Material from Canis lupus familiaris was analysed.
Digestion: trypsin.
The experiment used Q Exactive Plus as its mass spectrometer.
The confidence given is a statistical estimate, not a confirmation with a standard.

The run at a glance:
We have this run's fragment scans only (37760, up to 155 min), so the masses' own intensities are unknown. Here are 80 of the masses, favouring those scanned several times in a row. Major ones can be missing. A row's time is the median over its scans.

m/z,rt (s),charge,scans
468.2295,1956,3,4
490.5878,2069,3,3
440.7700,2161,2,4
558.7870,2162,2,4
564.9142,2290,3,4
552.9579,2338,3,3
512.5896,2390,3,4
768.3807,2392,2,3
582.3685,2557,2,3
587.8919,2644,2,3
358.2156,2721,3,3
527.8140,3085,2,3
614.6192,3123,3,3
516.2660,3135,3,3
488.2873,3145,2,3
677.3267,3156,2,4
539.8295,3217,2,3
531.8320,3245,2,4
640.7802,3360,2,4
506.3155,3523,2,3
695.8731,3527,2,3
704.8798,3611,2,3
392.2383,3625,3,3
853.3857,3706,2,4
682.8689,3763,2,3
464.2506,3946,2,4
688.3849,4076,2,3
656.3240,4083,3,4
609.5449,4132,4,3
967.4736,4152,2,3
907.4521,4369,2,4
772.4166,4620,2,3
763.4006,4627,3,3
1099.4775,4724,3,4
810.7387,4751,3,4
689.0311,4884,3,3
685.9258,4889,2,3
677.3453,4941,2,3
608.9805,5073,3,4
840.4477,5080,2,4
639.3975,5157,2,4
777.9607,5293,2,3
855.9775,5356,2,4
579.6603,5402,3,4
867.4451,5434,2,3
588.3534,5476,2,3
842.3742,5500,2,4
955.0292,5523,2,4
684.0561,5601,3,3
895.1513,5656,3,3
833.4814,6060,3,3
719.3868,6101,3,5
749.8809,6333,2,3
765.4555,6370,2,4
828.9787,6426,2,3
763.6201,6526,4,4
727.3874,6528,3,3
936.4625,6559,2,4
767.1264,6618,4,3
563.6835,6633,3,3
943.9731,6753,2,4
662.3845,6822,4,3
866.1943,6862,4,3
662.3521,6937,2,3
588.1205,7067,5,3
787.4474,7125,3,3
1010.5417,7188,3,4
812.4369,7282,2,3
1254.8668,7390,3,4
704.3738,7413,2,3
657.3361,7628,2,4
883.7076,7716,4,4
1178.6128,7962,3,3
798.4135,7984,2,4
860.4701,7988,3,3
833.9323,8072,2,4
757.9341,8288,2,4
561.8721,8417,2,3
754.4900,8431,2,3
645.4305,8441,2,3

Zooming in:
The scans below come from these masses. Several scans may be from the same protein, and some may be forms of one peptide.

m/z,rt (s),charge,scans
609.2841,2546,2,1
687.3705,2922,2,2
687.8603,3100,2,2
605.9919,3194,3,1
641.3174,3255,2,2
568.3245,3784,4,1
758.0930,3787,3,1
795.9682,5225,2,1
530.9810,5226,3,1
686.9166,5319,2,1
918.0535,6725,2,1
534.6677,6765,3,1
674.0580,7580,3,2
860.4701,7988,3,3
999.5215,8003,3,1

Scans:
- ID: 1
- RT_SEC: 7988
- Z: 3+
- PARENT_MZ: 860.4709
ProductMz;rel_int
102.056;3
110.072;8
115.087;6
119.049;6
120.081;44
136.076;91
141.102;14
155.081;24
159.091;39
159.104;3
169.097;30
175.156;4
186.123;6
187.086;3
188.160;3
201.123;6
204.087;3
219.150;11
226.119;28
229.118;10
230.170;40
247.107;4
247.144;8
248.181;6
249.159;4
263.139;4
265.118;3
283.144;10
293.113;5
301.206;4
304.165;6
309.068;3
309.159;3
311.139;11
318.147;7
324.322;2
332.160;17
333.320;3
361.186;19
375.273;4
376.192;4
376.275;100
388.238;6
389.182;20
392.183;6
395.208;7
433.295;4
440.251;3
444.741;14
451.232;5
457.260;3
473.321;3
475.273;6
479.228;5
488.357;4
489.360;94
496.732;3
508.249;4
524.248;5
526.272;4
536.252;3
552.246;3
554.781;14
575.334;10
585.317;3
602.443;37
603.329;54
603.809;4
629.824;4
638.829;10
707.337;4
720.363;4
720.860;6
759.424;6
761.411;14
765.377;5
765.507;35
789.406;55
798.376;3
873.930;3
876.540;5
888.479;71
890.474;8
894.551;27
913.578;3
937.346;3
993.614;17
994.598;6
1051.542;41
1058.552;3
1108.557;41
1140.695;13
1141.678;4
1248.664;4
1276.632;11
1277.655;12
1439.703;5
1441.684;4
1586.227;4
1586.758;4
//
Identified fragments: Imm-E = 102.056 | Imm-F = 120.081 | Imm-Y = 136.076 | internal PA-CO = 141.102 | internal GP = 155.081 | Imm-W = 159.091 | internal PA = 169.097 | internal VE-CO = 201.123 | internal FV-CO = 219.150 | internal GPA = 226.119 | internal VE = 229.118 | intact tag = 230.170 | internal FV = 247.144 | internal VY = 263.139 | internal EY-CO = 265.118 | internal YF-CO = 283.144 | internal EY = 293.113 | b(1) = 301.206 | internal YF = 311.139 | internal YGP = 318.147 | internal PAY = 332.160 | y(1) = 376.275 | b(2) = 388.238 | internal YGPA = 389.182 | internal VEY = 392.183 | b(3)-H2O = 457.260 | b(3) = 475.273 | internal PAYF = 479.228 | y(2) = 489.360 | a(4) = 575.334 | b(4)-H2O = 585.317 | y(3) = 602.443 | b(4) = 603.329 | internal PAYFVE = 707.337 | a(5) = 761.411 | y(4) = 765.507 | b(5) = 789.406 | y(5)-H2O = 876.540 | b(6) = 888.479 | y(5) = 894.551 | y(6) = 993.614 | b(7) = 1051.542 | b(8) = 1108.557 | y(7) = 1140.695 | b(10) = 1276.632 | b(11) = 1439.703 | b(12) = 1586.758
Top hit: (tmt)-ASSQWVYGPAYFVEYLIK(tmt)
Estimated confidence: 99%

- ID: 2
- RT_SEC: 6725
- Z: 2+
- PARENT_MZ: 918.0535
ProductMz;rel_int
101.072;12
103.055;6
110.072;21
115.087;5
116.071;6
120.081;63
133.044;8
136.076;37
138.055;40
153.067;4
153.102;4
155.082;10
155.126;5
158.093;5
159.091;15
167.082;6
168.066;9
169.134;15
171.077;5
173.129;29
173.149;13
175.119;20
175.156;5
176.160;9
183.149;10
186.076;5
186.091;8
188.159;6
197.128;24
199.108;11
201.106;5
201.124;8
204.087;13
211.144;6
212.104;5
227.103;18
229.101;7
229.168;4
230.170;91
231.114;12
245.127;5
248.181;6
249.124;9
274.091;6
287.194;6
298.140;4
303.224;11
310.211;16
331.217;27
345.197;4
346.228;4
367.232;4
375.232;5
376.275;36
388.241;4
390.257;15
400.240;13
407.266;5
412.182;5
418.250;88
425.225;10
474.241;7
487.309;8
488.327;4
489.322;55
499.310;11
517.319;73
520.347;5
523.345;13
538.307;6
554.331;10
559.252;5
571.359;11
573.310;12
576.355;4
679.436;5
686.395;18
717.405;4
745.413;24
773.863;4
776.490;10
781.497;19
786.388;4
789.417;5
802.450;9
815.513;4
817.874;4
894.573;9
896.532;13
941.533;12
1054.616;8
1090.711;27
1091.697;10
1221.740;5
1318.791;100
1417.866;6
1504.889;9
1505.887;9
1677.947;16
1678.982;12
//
Identified fragments: y(1)-NH3 = 158.093 | y(1) = 175.119 | intact tag = 230.170 | y(2)-NH3 = 245.127 | a(1) = 303.224 | internal PVL = 310.211 | b(1) = 331.217 | y(3) = 375.232 | a(2) = 390.257 | b(2)-H2O = 400.240 | internal PVLP = 407.266 | b(2) = 418.250 | internal VPMP = 425.225 | y(9)-H2O++ = 488.327 | a(3) = 489.322 | b(3)-H2O = 499.310 | b(3) = 517.319 | internal PVLPL = 520.347 | internal PMPVL = 538.307 | y(5)-NH3 = 554.331 | y(5) = 571.359 | b(5) = 745.413 | y(7) = 781.497 | y(8) = 894.573 | b(7) = 941.533 | b(8) = 1054.616 | y(11) = 1221.740 | y(12) = 1318.791 | y(13) = 1417.866 | y(14) = 1504.889 | y(14) iso1 = 1505.887
Top hit: (tmt)-TSVPMPVLPLPVLSR
Estimated confidence: 99%

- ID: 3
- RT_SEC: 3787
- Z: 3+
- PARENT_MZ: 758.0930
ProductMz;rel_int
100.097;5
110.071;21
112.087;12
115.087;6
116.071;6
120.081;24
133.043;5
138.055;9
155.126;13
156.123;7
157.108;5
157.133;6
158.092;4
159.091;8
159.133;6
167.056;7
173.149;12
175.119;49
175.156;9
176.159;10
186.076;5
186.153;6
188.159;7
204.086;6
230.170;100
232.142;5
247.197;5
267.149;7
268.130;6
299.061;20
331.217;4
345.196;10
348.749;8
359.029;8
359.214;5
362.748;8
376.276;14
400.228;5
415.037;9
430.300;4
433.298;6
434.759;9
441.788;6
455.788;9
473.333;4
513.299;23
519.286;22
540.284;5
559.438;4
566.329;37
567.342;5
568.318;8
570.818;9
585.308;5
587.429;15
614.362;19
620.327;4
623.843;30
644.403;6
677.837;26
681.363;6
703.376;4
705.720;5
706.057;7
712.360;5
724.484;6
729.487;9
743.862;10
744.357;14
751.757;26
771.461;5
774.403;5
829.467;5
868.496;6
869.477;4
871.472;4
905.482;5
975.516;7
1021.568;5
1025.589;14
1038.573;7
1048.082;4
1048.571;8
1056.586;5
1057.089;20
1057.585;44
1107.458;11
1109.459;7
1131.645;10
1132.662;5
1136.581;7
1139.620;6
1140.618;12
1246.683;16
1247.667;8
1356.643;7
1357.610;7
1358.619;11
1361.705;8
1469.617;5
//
Identified fragments: Imm-H = 110.071 | Imm-R-NH3 = 112.087 | Imm-C(cam) = 133.043 | y(1)-H2O = 157.108 | y(1)-NH3 = 158.092 | Imm-W = 159.091 | y(1) = 175.119 | intact tag = 230.170 | b(2)++ = 362.748 | b(3)++ = 455.788 | b(4)++ = 513.299 | a(1) = 559.438 | y(8)++ = 566.329 | b(5)++ = 570.818 | b(1) = 587.429 | y(6) = 614.362 | y(9)++ = 623.843 | y(10)++ = 681.363 | b(2) = 724.484 | precursor-H2O+++ = 751.757 | y(11)++ = 774.403 | b(7)++ = 829.467 | b(8)-NH3++ = 869.477 | b(4) = 1025.589 | y(8) = 1131.645 | b(5) = 1140.618 | y(9) = 1246.683 | y(10) = 1361.705
Top hit: (tmt)-K(tmt)HWN(deam)DC(cam)K(tmt)PALSAR selected as M+1
Estimated confidence: 90%

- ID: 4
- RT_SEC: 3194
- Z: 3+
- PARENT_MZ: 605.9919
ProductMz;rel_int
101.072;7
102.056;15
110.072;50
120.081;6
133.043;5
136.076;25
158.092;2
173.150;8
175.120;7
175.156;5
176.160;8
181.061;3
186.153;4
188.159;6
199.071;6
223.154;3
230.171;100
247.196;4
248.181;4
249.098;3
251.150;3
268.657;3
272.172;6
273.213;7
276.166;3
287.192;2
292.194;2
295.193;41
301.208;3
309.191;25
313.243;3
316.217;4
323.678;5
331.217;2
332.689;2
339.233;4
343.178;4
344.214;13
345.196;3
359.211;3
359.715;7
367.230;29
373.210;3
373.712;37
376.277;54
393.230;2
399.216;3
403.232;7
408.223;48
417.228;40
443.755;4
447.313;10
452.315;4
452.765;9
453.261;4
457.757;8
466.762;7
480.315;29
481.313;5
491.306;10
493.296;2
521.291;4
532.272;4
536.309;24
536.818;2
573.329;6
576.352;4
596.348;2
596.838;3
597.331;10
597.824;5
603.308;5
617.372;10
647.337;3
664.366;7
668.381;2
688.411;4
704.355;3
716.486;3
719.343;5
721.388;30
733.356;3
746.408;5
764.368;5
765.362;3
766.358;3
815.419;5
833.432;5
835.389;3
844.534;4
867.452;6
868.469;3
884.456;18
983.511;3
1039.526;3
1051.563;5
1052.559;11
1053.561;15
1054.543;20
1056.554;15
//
Identified fragments: Imm-Q = 101.072 | Imm-E = 102.056 | Imm-H = 110.072 | Imm-C(cam) = 133.043 | Imm-Y = 136.076 | internal LH-CO = 223.154 | intact tag = 230.171 | internal LH = 251.150 | y(2)++ = 268.657 | b(3)++ = 309.191 | y(3)++ = 332.689 | a(1) = 339.233 | b(1) = 367.230 | b(4)++ = 373.712 | y(1) = 376.277 | b(5)-H2O++ = 408.223 | b(5)++ = 417.228 | a(2) = 452.315 | b(6)-H2O++ = 457.757 | b(6)++ = 466.762 | b(2) = 480.315 | y(2) = 536.309 | b(3) = 617.372 | y(3)-NH3 = 647.337 | y(3) = 664.366 | y(4)-NH3 = 704.355 | y(4) = 721.388 | b(4) = 746.408 | y(5) = 884.456 | y(6) = 983.511
Top hit: (tmt)-HLHESVYGQC(cam)K(tmt)
Estimated confidence: 99%

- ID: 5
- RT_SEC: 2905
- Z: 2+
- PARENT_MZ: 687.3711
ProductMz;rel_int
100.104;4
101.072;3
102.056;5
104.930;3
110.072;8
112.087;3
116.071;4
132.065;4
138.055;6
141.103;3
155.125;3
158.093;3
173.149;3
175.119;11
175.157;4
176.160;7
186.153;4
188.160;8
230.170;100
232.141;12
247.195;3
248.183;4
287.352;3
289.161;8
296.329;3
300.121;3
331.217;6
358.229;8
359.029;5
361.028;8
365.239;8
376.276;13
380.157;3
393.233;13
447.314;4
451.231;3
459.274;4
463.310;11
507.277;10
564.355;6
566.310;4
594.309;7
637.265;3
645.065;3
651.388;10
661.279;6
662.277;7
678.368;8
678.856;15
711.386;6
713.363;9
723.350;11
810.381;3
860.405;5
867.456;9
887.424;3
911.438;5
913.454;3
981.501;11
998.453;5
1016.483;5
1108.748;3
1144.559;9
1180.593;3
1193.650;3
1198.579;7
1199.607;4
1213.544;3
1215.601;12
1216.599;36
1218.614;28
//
Identified fragments: Imm-E = 102.056 | intact tag = 230.170 | a(1) = 365.239 | y(1) = 376.276 | b(1) = 393.233 | y(2) = 463.310 | b(2) = 507.277 | y(3) = 564.355 | a(3) = 566.310 | b(3) = 594.309 | y(4) = 651.388 | precursor-H2O++ = 678.368 | precursor-NH3++ = 678.856 | b(4) = 723.350 | b(5) = 810.381 | y(6) = 867.456 | b(6) = 911.438 | y(7) = 981.501 | b(7) = 998.453
Top hit: (tmt)-YNSESTSK(tmt)
Estimated confidence: 99%

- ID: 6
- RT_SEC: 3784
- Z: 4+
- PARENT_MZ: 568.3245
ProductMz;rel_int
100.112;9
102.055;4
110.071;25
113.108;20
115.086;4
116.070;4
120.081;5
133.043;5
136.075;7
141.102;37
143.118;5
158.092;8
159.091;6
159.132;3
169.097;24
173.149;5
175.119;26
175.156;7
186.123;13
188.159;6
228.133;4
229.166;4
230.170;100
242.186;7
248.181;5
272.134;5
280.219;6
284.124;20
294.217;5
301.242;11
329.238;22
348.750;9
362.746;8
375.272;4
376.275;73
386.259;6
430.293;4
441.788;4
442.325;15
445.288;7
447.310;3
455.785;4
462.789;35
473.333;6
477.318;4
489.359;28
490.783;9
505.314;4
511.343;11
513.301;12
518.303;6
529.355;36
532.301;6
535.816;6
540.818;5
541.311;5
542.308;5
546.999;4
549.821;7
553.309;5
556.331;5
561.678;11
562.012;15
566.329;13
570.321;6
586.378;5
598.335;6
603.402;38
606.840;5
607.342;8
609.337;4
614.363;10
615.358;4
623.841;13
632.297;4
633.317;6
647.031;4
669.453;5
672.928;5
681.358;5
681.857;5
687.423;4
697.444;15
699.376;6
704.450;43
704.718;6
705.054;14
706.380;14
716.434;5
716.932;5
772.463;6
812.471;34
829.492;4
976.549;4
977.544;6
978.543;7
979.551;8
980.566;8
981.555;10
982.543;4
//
Identified fragments: Imm-H = 110.071 | Imm-C(cam) = 133.043 | y(1)-NH3 = 158.092 | Imm-W = 159.091 | y(1) = 175.119 | intact tag = 230.170 | b(1)++ = 294.217 | b(2)++ = 362.746 | b(3)++ = 455.785 | y(8)++ = 566.329 | b(5)++ = 570.321 | y(6) = 614.363 | y(9)++ = 623.841
Top hit: (tmt)-K(tmt)HWNDC(cam)K(tmt)PALSAR
Estimated confidence: 90%

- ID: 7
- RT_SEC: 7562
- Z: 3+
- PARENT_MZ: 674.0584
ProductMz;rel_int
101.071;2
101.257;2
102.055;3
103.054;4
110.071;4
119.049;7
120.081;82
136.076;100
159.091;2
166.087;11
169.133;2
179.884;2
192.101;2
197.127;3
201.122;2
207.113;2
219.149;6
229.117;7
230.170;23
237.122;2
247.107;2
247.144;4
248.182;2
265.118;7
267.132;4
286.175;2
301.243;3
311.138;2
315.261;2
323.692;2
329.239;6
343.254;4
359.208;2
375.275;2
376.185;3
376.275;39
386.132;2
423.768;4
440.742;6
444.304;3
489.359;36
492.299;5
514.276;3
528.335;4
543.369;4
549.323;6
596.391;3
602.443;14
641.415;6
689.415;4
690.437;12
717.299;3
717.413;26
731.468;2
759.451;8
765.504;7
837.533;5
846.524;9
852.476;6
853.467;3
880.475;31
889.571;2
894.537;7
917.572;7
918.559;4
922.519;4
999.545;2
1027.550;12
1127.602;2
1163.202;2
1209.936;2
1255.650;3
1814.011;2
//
Against scan 1, this peptide measures about 559.24 Da lighter. Recurring here: scan 1's y(1), y(2), y(3) and y(4). Shifted by that mass: that scan's b(6) to 329.239 (b(1) here), b(7) to 492.299 (b(2) here), b(8) to 549.323 (b(3) here), b(11) to 880.475 (b(6) here).
Identified fragments: Imm-E = 102.055 | Imm-F = 120.081 | Imm-Y = 136.076 | internal VE-CO = 201.122 | internal FV-CO = 219.149 | internal VE = 229.117 | intact tag = 230.170 | internal FV = 247.144 | a(1) = 301.243 | internal YF = 311.138 | b(1) = 329.239 | internal FVE = 376.185 | y(1) = 376.275 | y(2) = 489.359 | b(2) = 492.299 | b(3) = 549.323 | y(3) = 602.443 | a(5) = 689.415 | b(5) = 717.413 | y(4) = 765.504 | a(6) = 852.476 | b(6) = 880.475 | a(7) = 999.545 | b(7) = 1027.550 | b(9) = 1255.650
Top hit: (tmt)-VYGPAYFVEYLIK(tmt)
Estimated confidence: 99%

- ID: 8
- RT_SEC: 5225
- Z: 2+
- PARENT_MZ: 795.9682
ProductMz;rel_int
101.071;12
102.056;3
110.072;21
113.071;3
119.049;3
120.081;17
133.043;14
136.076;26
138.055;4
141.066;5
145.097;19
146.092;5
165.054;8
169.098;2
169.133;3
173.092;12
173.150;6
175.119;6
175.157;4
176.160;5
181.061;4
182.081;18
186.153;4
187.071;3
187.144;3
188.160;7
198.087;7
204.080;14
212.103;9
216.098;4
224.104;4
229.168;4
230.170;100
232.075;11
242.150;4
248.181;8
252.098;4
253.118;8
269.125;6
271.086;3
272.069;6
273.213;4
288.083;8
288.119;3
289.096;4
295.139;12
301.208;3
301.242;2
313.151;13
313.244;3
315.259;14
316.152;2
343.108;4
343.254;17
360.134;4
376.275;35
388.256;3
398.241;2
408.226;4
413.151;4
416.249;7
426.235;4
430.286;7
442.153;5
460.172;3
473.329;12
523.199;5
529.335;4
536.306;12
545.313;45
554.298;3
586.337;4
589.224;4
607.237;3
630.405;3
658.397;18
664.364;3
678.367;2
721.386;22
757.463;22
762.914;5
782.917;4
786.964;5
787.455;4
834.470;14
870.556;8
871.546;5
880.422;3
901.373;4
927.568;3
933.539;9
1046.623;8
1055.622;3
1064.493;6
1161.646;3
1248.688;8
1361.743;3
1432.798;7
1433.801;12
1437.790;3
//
Identified fragments: Imm-Q = 101.071 | Imm-C(cam) = 133.043 | intact tag = 230.170 | a(1) = 315.259 | internal SDI = 316.152 | b(1) = 343.254 | y(1) = 376.275 | internal VIGQ = 398.241 | b(2) = 430.286 | y(2) = 536.306 | b(3) = 545.313 | a(4) = 630.405 | b(4) = 658.397 | y(3) = 664.364 | y(4) = 721.386 | b(5) = 757.463 | precursor-H2O++ = 786.964 | precursor-NH3++ = 787.455 | y(5) = 834.470 | b(6) = 870.556 | b(7) = 927.568 | y(6) = 933.539 | y(7) = 1046.623 | b(8) = 1055.622 | y(8) = 1161.646 | y(9) = 1248.688
Top hit: (tmt)-LSDIVIGQC(cam)K(tmt)
Estimated confidence: 99%

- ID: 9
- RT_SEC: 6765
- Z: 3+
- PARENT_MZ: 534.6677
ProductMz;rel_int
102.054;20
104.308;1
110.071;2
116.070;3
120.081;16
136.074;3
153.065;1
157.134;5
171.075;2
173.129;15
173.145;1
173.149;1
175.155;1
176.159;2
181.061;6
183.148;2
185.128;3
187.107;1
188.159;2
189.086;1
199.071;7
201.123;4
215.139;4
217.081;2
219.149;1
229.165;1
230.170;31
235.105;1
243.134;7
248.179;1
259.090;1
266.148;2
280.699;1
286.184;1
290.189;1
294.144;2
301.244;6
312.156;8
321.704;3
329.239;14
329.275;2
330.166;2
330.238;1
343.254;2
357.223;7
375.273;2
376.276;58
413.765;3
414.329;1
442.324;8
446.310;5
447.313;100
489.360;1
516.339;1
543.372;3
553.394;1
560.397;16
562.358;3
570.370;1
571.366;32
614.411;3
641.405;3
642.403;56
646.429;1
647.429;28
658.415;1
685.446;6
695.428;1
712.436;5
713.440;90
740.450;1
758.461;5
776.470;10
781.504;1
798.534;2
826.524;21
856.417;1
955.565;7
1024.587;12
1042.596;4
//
Identified fragments: Imm-E = 102.054 | internal AL-CO = 157.134 | internal SL-CO = 173.129 | internal AL = 185.128 | internal ES-CO = 189.086 | internal ES-H2O = 199.071 | internal SL = 201.123 | internal LE-CO = 215.139 | internal ES = 217.081 | intact tag = 230.170 | internal LE = 243.134 | y(3)++ = 280.699 | a(1) = 301.244 | internal LES-H2O = 312.156 | b(1) = 329.239 | internal LES = 330.166 | y(1) = 376.276 | a(2) = 414.329 | b(2) = 442.324 | y(2) = 447.313 | a(3) = 543.372 | y(3) = 560.397 | b(3) = 571.366 | a(4) = 614.411 | b(4) = 642.403 | y(4) = 647.429 | a(5) = 685.446 | b(5)-H2O = 695.428 | b(5) = 713.440 | y(5)-H2O = 758.461 | y(5) = 776.470 | a(6) = 798.534 | b(6) = 826.524 | b(7) = 955.565 | b(8)-H2O = 1024.587 | b(8) = 1042.596
Top hit: (tmt)-VLEAALESLAK(tmt)
Estimated confidence: 99%

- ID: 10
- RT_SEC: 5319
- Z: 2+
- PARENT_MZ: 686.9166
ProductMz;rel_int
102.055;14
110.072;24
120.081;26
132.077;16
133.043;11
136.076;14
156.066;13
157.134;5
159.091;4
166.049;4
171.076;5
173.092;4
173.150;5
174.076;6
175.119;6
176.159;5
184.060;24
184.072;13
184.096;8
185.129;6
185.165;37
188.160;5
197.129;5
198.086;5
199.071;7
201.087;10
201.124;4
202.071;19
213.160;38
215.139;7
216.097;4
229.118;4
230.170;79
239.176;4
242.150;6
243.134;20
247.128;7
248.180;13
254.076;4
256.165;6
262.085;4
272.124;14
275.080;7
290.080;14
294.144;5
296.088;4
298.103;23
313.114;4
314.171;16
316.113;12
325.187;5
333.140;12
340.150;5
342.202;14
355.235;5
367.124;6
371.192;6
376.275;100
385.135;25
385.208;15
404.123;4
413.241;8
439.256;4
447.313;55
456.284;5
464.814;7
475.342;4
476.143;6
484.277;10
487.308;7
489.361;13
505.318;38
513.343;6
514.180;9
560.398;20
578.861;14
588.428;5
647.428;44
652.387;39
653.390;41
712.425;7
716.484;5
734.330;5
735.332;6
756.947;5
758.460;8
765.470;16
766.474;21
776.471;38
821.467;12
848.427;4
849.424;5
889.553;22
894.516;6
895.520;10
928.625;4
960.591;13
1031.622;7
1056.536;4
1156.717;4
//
Compared with scan 9, this peptide measures about 229.16 Da lighter. The peaks in common include that scan's y(1), y(2), y(3), y(4) and y(5). Shifted by that mass: scan 9's b(2) to 213.160, b(3) to 342.202, b(4) to 413.241, b(5) to 484.277.
Identified fragments: Imm-E = 102.055 | a(2) = 185.165 | b(2) = 213.160 | intact tag = 230.170 | internal AAL = 256.165 | internal EAA = 272.124 | internal LEA = 314.171 | b(3) = 342.202 | y(1) = 376.275 | internal LEAA = 385.208 | b(4) = 413.241 | y(2) = 447.313 | a(5) = 456.284 | b(5) = 484.277 | y(3) = 560.398 | y(4) = 647.428 | y(5)-H2O = 758.460 | y(5) = 776.471 | y(6) = 889.553 | y(7) = 960.591 | y(8) = 1031.622
Top hit: VLEAALESLAK(tmt)
Estimated confidence: 99%

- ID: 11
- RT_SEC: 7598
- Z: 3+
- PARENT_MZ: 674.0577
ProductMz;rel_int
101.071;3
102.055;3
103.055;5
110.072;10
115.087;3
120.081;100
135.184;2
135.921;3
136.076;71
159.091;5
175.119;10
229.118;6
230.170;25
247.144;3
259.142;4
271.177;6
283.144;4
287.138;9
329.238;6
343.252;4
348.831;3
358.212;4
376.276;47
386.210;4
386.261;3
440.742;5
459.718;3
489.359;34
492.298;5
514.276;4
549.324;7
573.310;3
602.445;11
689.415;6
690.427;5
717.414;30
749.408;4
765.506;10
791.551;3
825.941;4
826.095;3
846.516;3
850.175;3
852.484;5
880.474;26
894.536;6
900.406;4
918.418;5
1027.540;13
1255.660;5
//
The same precursor as scan 7. Recurring here: scan 7's b(5), b(6), b(7), b(9), y(1), y(2), y(3) and y(4).
Identified fragments: Imm-E = 102.055 | Imm-F = 120.081 | Imm-Y = 136.076 | internal VE = 229.118 | intact tag = 230.170 | internal FV = 247.144 | b(1) = 329.238 | y(1) = 376.276 | y(2) = 489.359 | b(2) = 492.298 | b(3) = 549.324 | y(3) = 602.445 | a(5) = 689.415 | b(5) = 717.414 | y(4) = 765.506 | a(6) = 852.484 | b(6) = 880.474 | b(7) = 1027.540 | b(9) = 1255.660
Top hit: (tmt)-VYGPAYFVEYLIK(tmt)
Estimated confidence: 99%

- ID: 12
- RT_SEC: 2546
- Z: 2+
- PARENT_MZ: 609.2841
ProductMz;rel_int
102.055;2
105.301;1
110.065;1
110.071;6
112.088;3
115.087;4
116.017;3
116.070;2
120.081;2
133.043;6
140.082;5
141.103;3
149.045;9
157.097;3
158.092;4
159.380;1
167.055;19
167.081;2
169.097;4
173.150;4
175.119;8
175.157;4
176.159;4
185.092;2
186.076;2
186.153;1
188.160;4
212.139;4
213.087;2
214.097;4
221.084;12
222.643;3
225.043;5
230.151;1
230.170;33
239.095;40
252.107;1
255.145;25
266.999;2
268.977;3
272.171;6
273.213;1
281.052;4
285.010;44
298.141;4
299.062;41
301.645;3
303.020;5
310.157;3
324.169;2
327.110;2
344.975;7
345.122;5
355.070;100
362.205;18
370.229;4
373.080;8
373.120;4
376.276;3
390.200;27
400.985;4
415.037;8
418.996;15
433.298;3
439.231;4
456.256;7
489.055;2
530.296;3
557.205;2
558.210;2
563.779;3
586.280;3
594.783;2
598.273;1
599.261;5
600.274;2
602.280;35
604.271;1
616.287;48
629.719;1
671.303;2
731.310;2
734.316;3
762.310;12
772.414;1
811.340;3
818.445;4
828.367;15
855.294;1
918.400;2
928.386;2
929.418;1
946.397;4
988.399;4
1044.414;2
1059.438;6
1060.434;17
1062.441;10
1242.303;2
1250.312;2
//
Identified fragments: Imm-R-NH3 = 112.088 | Imm-C(cam) = 133.043 | y(1)-NH3 = 158.092 | y(1) = 175.119 | intact tag = 230.170 | y(2)-NH3 = 255.145 | y(2) = 272.171 | internal C(cam)PS-H2O = 327.110 | internal C(cam)PS = 345.122 | a(1) = 362.205 | internal PDC(cam) = 373.120 | b(1) = 390.200 | y(4)-NH3 = 439.231 | y(4) = 456.256 | internal PDC(cam)PS = 557.205 | y(5)-H2O = 598.273 | y(5)-NH3 = 599.261 | precursor-H2O++ = 600.274 | b(3) = 602.280 | y(5) = 616.287 | y(6) = 731.310 | a(4) = 734.316 | b(4) = 762.310 | y(7)-NH3 = 811.340 | y(7) = 828.367 | a(6) = 918.400 | b(6)-H2O = 928.386 | b(6) = 946.397
Top hit: (tmt)-C(cam)PDC(cam)PSPR
Estimated confidence: 99%

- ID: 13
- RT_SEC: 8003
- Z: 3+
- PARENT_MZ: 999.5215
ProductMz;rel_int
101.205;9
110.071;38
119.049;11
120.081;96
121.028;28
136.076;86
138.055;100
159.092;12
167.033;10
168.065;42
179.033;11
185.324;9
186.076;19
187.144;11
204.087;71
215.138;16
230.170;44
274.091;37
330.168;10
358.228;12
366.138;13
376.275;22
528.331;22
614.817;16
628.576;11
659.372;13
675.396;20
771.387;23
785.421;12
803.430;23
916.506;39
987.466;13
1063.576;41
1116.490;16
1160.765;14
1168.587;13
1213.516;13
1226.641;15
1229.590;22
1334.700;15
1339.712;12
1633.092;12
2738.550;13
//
Identified fragments: Imm-H = 110.071 | Imm-F = 120.081 | Imm-Y = 136.076 | internal LT-CO = 187.144 | internal LT = 215.138 | intact tag = 230.170 | b(1) = 358.228 | b(3) = 528.331 | b(4) = 659.372 | y(6) = 771.387 | b(6)-H2O = 785.421 | b(6) = 803.430 | b(7) = 916.506 | y(8) = 987.466 | b(8) = 1063.576 | y(9) = 1116.490 | b(9) = 1226.641 | y(10) = 1229.590 | b(10) = 1339.712
Top hit: (tmt)-QVAMGSLFYLTLDVLETDC(cam)HVLSR
Estimated confidence: 99%

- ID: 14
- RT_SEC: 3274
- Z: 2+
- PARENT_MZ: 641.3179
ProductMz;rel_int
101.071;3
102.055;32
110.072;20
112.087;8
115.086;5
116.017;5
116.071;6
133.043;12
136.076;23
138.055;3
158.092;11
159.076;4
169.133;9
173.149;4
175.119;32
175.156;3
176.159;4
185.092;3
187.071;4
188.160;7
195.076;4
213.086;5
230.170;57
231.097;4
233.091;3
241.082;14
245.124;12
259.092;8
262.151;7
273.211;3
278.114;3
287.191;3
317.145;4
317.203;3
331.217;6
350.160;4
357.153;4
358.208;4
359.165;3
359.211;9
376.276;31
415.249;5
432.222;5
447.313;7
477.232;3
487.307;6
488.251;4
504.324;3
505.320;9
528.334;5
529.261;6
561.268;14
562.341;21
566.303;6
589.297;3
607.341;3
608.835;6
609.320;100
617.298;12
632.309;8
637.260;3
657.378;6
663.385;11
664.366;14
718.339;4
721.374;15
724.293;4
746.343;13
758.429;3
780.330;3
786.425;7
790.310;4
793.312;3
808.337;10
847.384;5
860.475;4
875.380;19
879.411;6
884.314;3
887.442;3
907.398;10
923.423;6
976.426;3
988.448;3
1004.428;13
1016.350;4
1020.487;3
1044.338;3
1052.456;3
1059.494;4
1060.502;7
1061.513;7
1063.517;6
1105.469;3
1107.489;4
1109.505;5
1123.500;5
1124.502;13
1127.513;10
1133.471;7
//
Identified fragments: Imm-E = 102.055 | Imm-R-NH3 = 112.087 | Imm-C(cam) = 133.043 | y(1)-NH3 = 158.092 | y(1) = 175.119 | intact tag = 230.170 | y(2)-NH3 = 245.124 | y(2) = 262.151 | a(1) = 331.217 | y(3)-NH3 = 358.208 | b(1) = 359.211 | b(3) = 561.268 | precursor-H2O++ = 632.309 | y(6) = 721.374 | b(5)-H2O = 790.310 | b(5) = 808.337 | a(6) = 879.411 | b(6) = 907.398 | y(8) = 923.423 | b(7) = 1020.487
Top hit: (tmt)-ESDC(cam)SVLSR
Estimated confidence: 75%
Likely interfering peptide: (tmt)-EEEEEEEETGEK(tmt) (3+), giving y(1) = 376.276 | b(2) = 488.251 | y(2) = 505.320 | y(3) = 562.341 | b(3) = 617.298 | y(4) = 663.385 | b(4) = 746.343 | b(5) = 875.380 | b(6) = 1004.428 | b(7) = 1133.471

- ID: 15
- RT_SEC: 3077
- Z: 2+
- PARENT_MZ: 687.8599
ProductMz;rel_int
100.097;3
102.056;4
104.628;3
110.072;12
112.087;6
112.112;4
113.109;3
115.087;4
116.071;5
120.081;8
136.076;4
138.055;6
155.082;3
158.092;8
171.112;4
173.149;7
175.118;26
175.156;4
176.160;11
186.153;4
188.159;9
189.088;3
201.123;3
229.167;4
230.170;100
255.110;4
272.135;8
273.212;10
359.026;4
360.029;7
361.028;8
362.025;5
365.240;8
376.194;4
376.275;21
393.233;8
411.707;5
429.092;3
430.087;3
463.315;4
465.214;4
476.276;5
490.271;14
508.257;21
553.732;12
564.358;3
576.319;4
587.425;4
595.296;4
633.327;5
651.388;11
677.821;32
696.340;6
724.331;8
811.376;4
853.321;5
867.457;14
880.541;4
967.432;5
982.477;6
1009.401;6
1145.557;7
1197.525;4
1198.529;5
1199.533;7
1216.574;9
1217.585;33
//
Relative to scan 5, the neutral mass is about 0.98 Da heavier. Shared peaks include scan 5's b(1), y(1), y(2), y(3), y(4) and y(6). Moved by the same mass: that scan's b(2) to 508.257, b(3) to 595.296, b(4) to 724.331, b(5) to 811.376, y(7) to 982.477.
Identified fragments: Imm-E = 102.056 | Imm-Y = 136.076 | intact tag = 230.170 | a(1) = 365.240 | y(1) = 376.275 | b(1) = 393.233 | y(2) = 463.315 | b(2) = 508.257 | y(3) = 564.358 | b(3) = 595.296 | y(4) = 651.388 | a(4) = 696.340 | b(4) = 724.331 | b(5) = 811.376 | y(6) = 867.457 | y(7) = 982.477
Top hit: (tmt)-YN(deam)SESTSK(tmt)
Estimated confidence: 99%

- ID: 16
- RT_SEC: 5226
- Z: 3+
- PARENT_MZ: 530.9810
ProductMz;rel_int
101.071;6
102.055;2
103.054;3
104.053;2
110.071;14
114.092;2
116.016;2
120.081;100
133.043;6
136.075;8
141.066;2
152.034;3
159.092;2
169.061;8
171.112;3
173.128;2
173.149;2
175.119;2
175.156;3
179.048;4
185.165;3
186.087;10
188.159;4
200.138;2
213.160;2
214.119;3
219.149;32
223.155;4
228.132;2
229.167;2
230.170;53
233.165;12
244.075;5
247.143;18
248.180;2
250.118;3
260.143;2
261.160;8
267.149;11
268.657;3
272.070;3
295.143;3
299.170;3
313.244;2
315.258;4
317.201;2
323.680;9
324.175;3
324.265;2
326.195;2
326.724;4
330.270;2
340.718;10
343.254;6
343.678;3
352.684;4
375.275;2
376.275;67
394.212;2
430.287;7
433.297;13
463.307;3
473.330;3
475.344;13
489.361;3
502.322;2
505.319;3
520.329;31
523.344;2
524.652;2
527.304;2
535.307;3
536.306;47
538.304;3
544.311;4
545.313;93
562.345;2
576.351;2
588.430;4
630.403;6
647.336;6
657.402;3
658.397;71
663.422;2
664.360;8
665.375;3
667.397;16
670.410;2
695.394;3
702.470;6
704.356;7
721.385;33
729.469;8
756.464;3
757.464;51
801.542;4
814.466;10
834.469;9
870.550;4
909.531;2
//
Same neutral mass as scan 8, at another charge and at about the same time. The peaks in common include that scan's b(4), b(5), b(6), y(1), y(2), y(3), y(4) and y(5).
Identified fragments: Imm-Q = 101.071 | Imm-C(cam) = 133.043 | internal IG = 171.112 | internal IV-CO = 185.165 | internal GQ = 186.087 | internal IV = 213.160 | intact tag = 230.170 | y(2)-NH3++ = 260.143 | y(2)++ = 268.657 | internal IGQ = 299.170 | a(1) = 315.258 | y(3)-NH3++ = 324.175 | b(1) = 343.254 | y(4)-NH3++ = 352.684 | y(1) = 376.275 | b(2) = 430.287 | b(3)-H2O = 527.304 | y(2) = 536.306 | b(3) = 545.313 | a(4) = 630.403 | y(3)-NH3 = 647.336 | b(4) = 658.397 | y(3) = 664.360 | y(4)-NH3 = 704.356 | y(4) = 721.385 | a(5) = 729.469 | b(5) = 757.464 | y(5) = 834.469 | b(6) = 870.550
Top hit: (tmt)-LSDIVIGQC(cam)K(tmt)
Estimated confidence: 99%

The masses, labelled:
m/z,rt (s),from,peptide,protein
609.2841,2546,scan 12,(tmt)-C(cam)PDC(cam)PSPR,FETUB
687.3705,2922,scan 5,(tmt)-YNSESTSK(tmt),FETUB
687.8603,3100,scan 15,(tmt)-YN(deam)SESTSK(tmt),FETUB
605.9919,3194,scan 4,(tmt)-HLHESVYGQC(cam)K(tmt),FETUB
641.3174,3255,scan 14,(tmt)-ESDC(cam)SVLSR (uncertain),"FETUB, if the peptide is right"
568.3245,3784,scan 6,(tmt)-K(tmt)HWNDC(cam)K(tmt)PALSAR,FETUB
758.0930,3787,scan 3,(tmt)-K(tmt)HWN(deam)DC(cam)K(tmt)PALSAR selected as M+1,FETUB
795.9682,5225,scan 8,(tmt)-LSDIVIGQC(cam)K(tmt),FETUB
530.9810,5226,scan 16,(tmt)-LSDIVIGQC(cam)K(tmt),FETUB
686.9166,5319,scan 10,VLEAALESLAK(tmt),FETUB
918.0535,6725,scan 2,(tmt)-TSVPMPVLPLPVLSR,FETUB
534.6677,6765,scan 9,(tmt)-VLEAALESLAK(tmt),FETUB
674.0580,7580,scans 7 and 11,(tmt)-VYGPAYFVEYLIK(tmt),FETUB
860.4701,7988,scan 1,(tmt)-ASSQWVYGPAYFVEYLIK(tmt),FETUB
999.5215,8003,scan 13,(tmt)-QVAMGSLFYLTLDVLETDC(cam)HVLSR,FETUB

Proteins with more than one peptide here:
- Scans 1, 2, 3, 4, 5, 6, 7, 8, 9, 10, 11, 12, 13, 15 and 16: 10 peptides of Histidine-rich glycoprotein (FETUB, A0A8C0NY37). These scans cover residues 19-33, 74-97, 107-117, 150-157, 166-184, 194-211 and 254-276 of its 670 residues. Scan 14 may belong here too.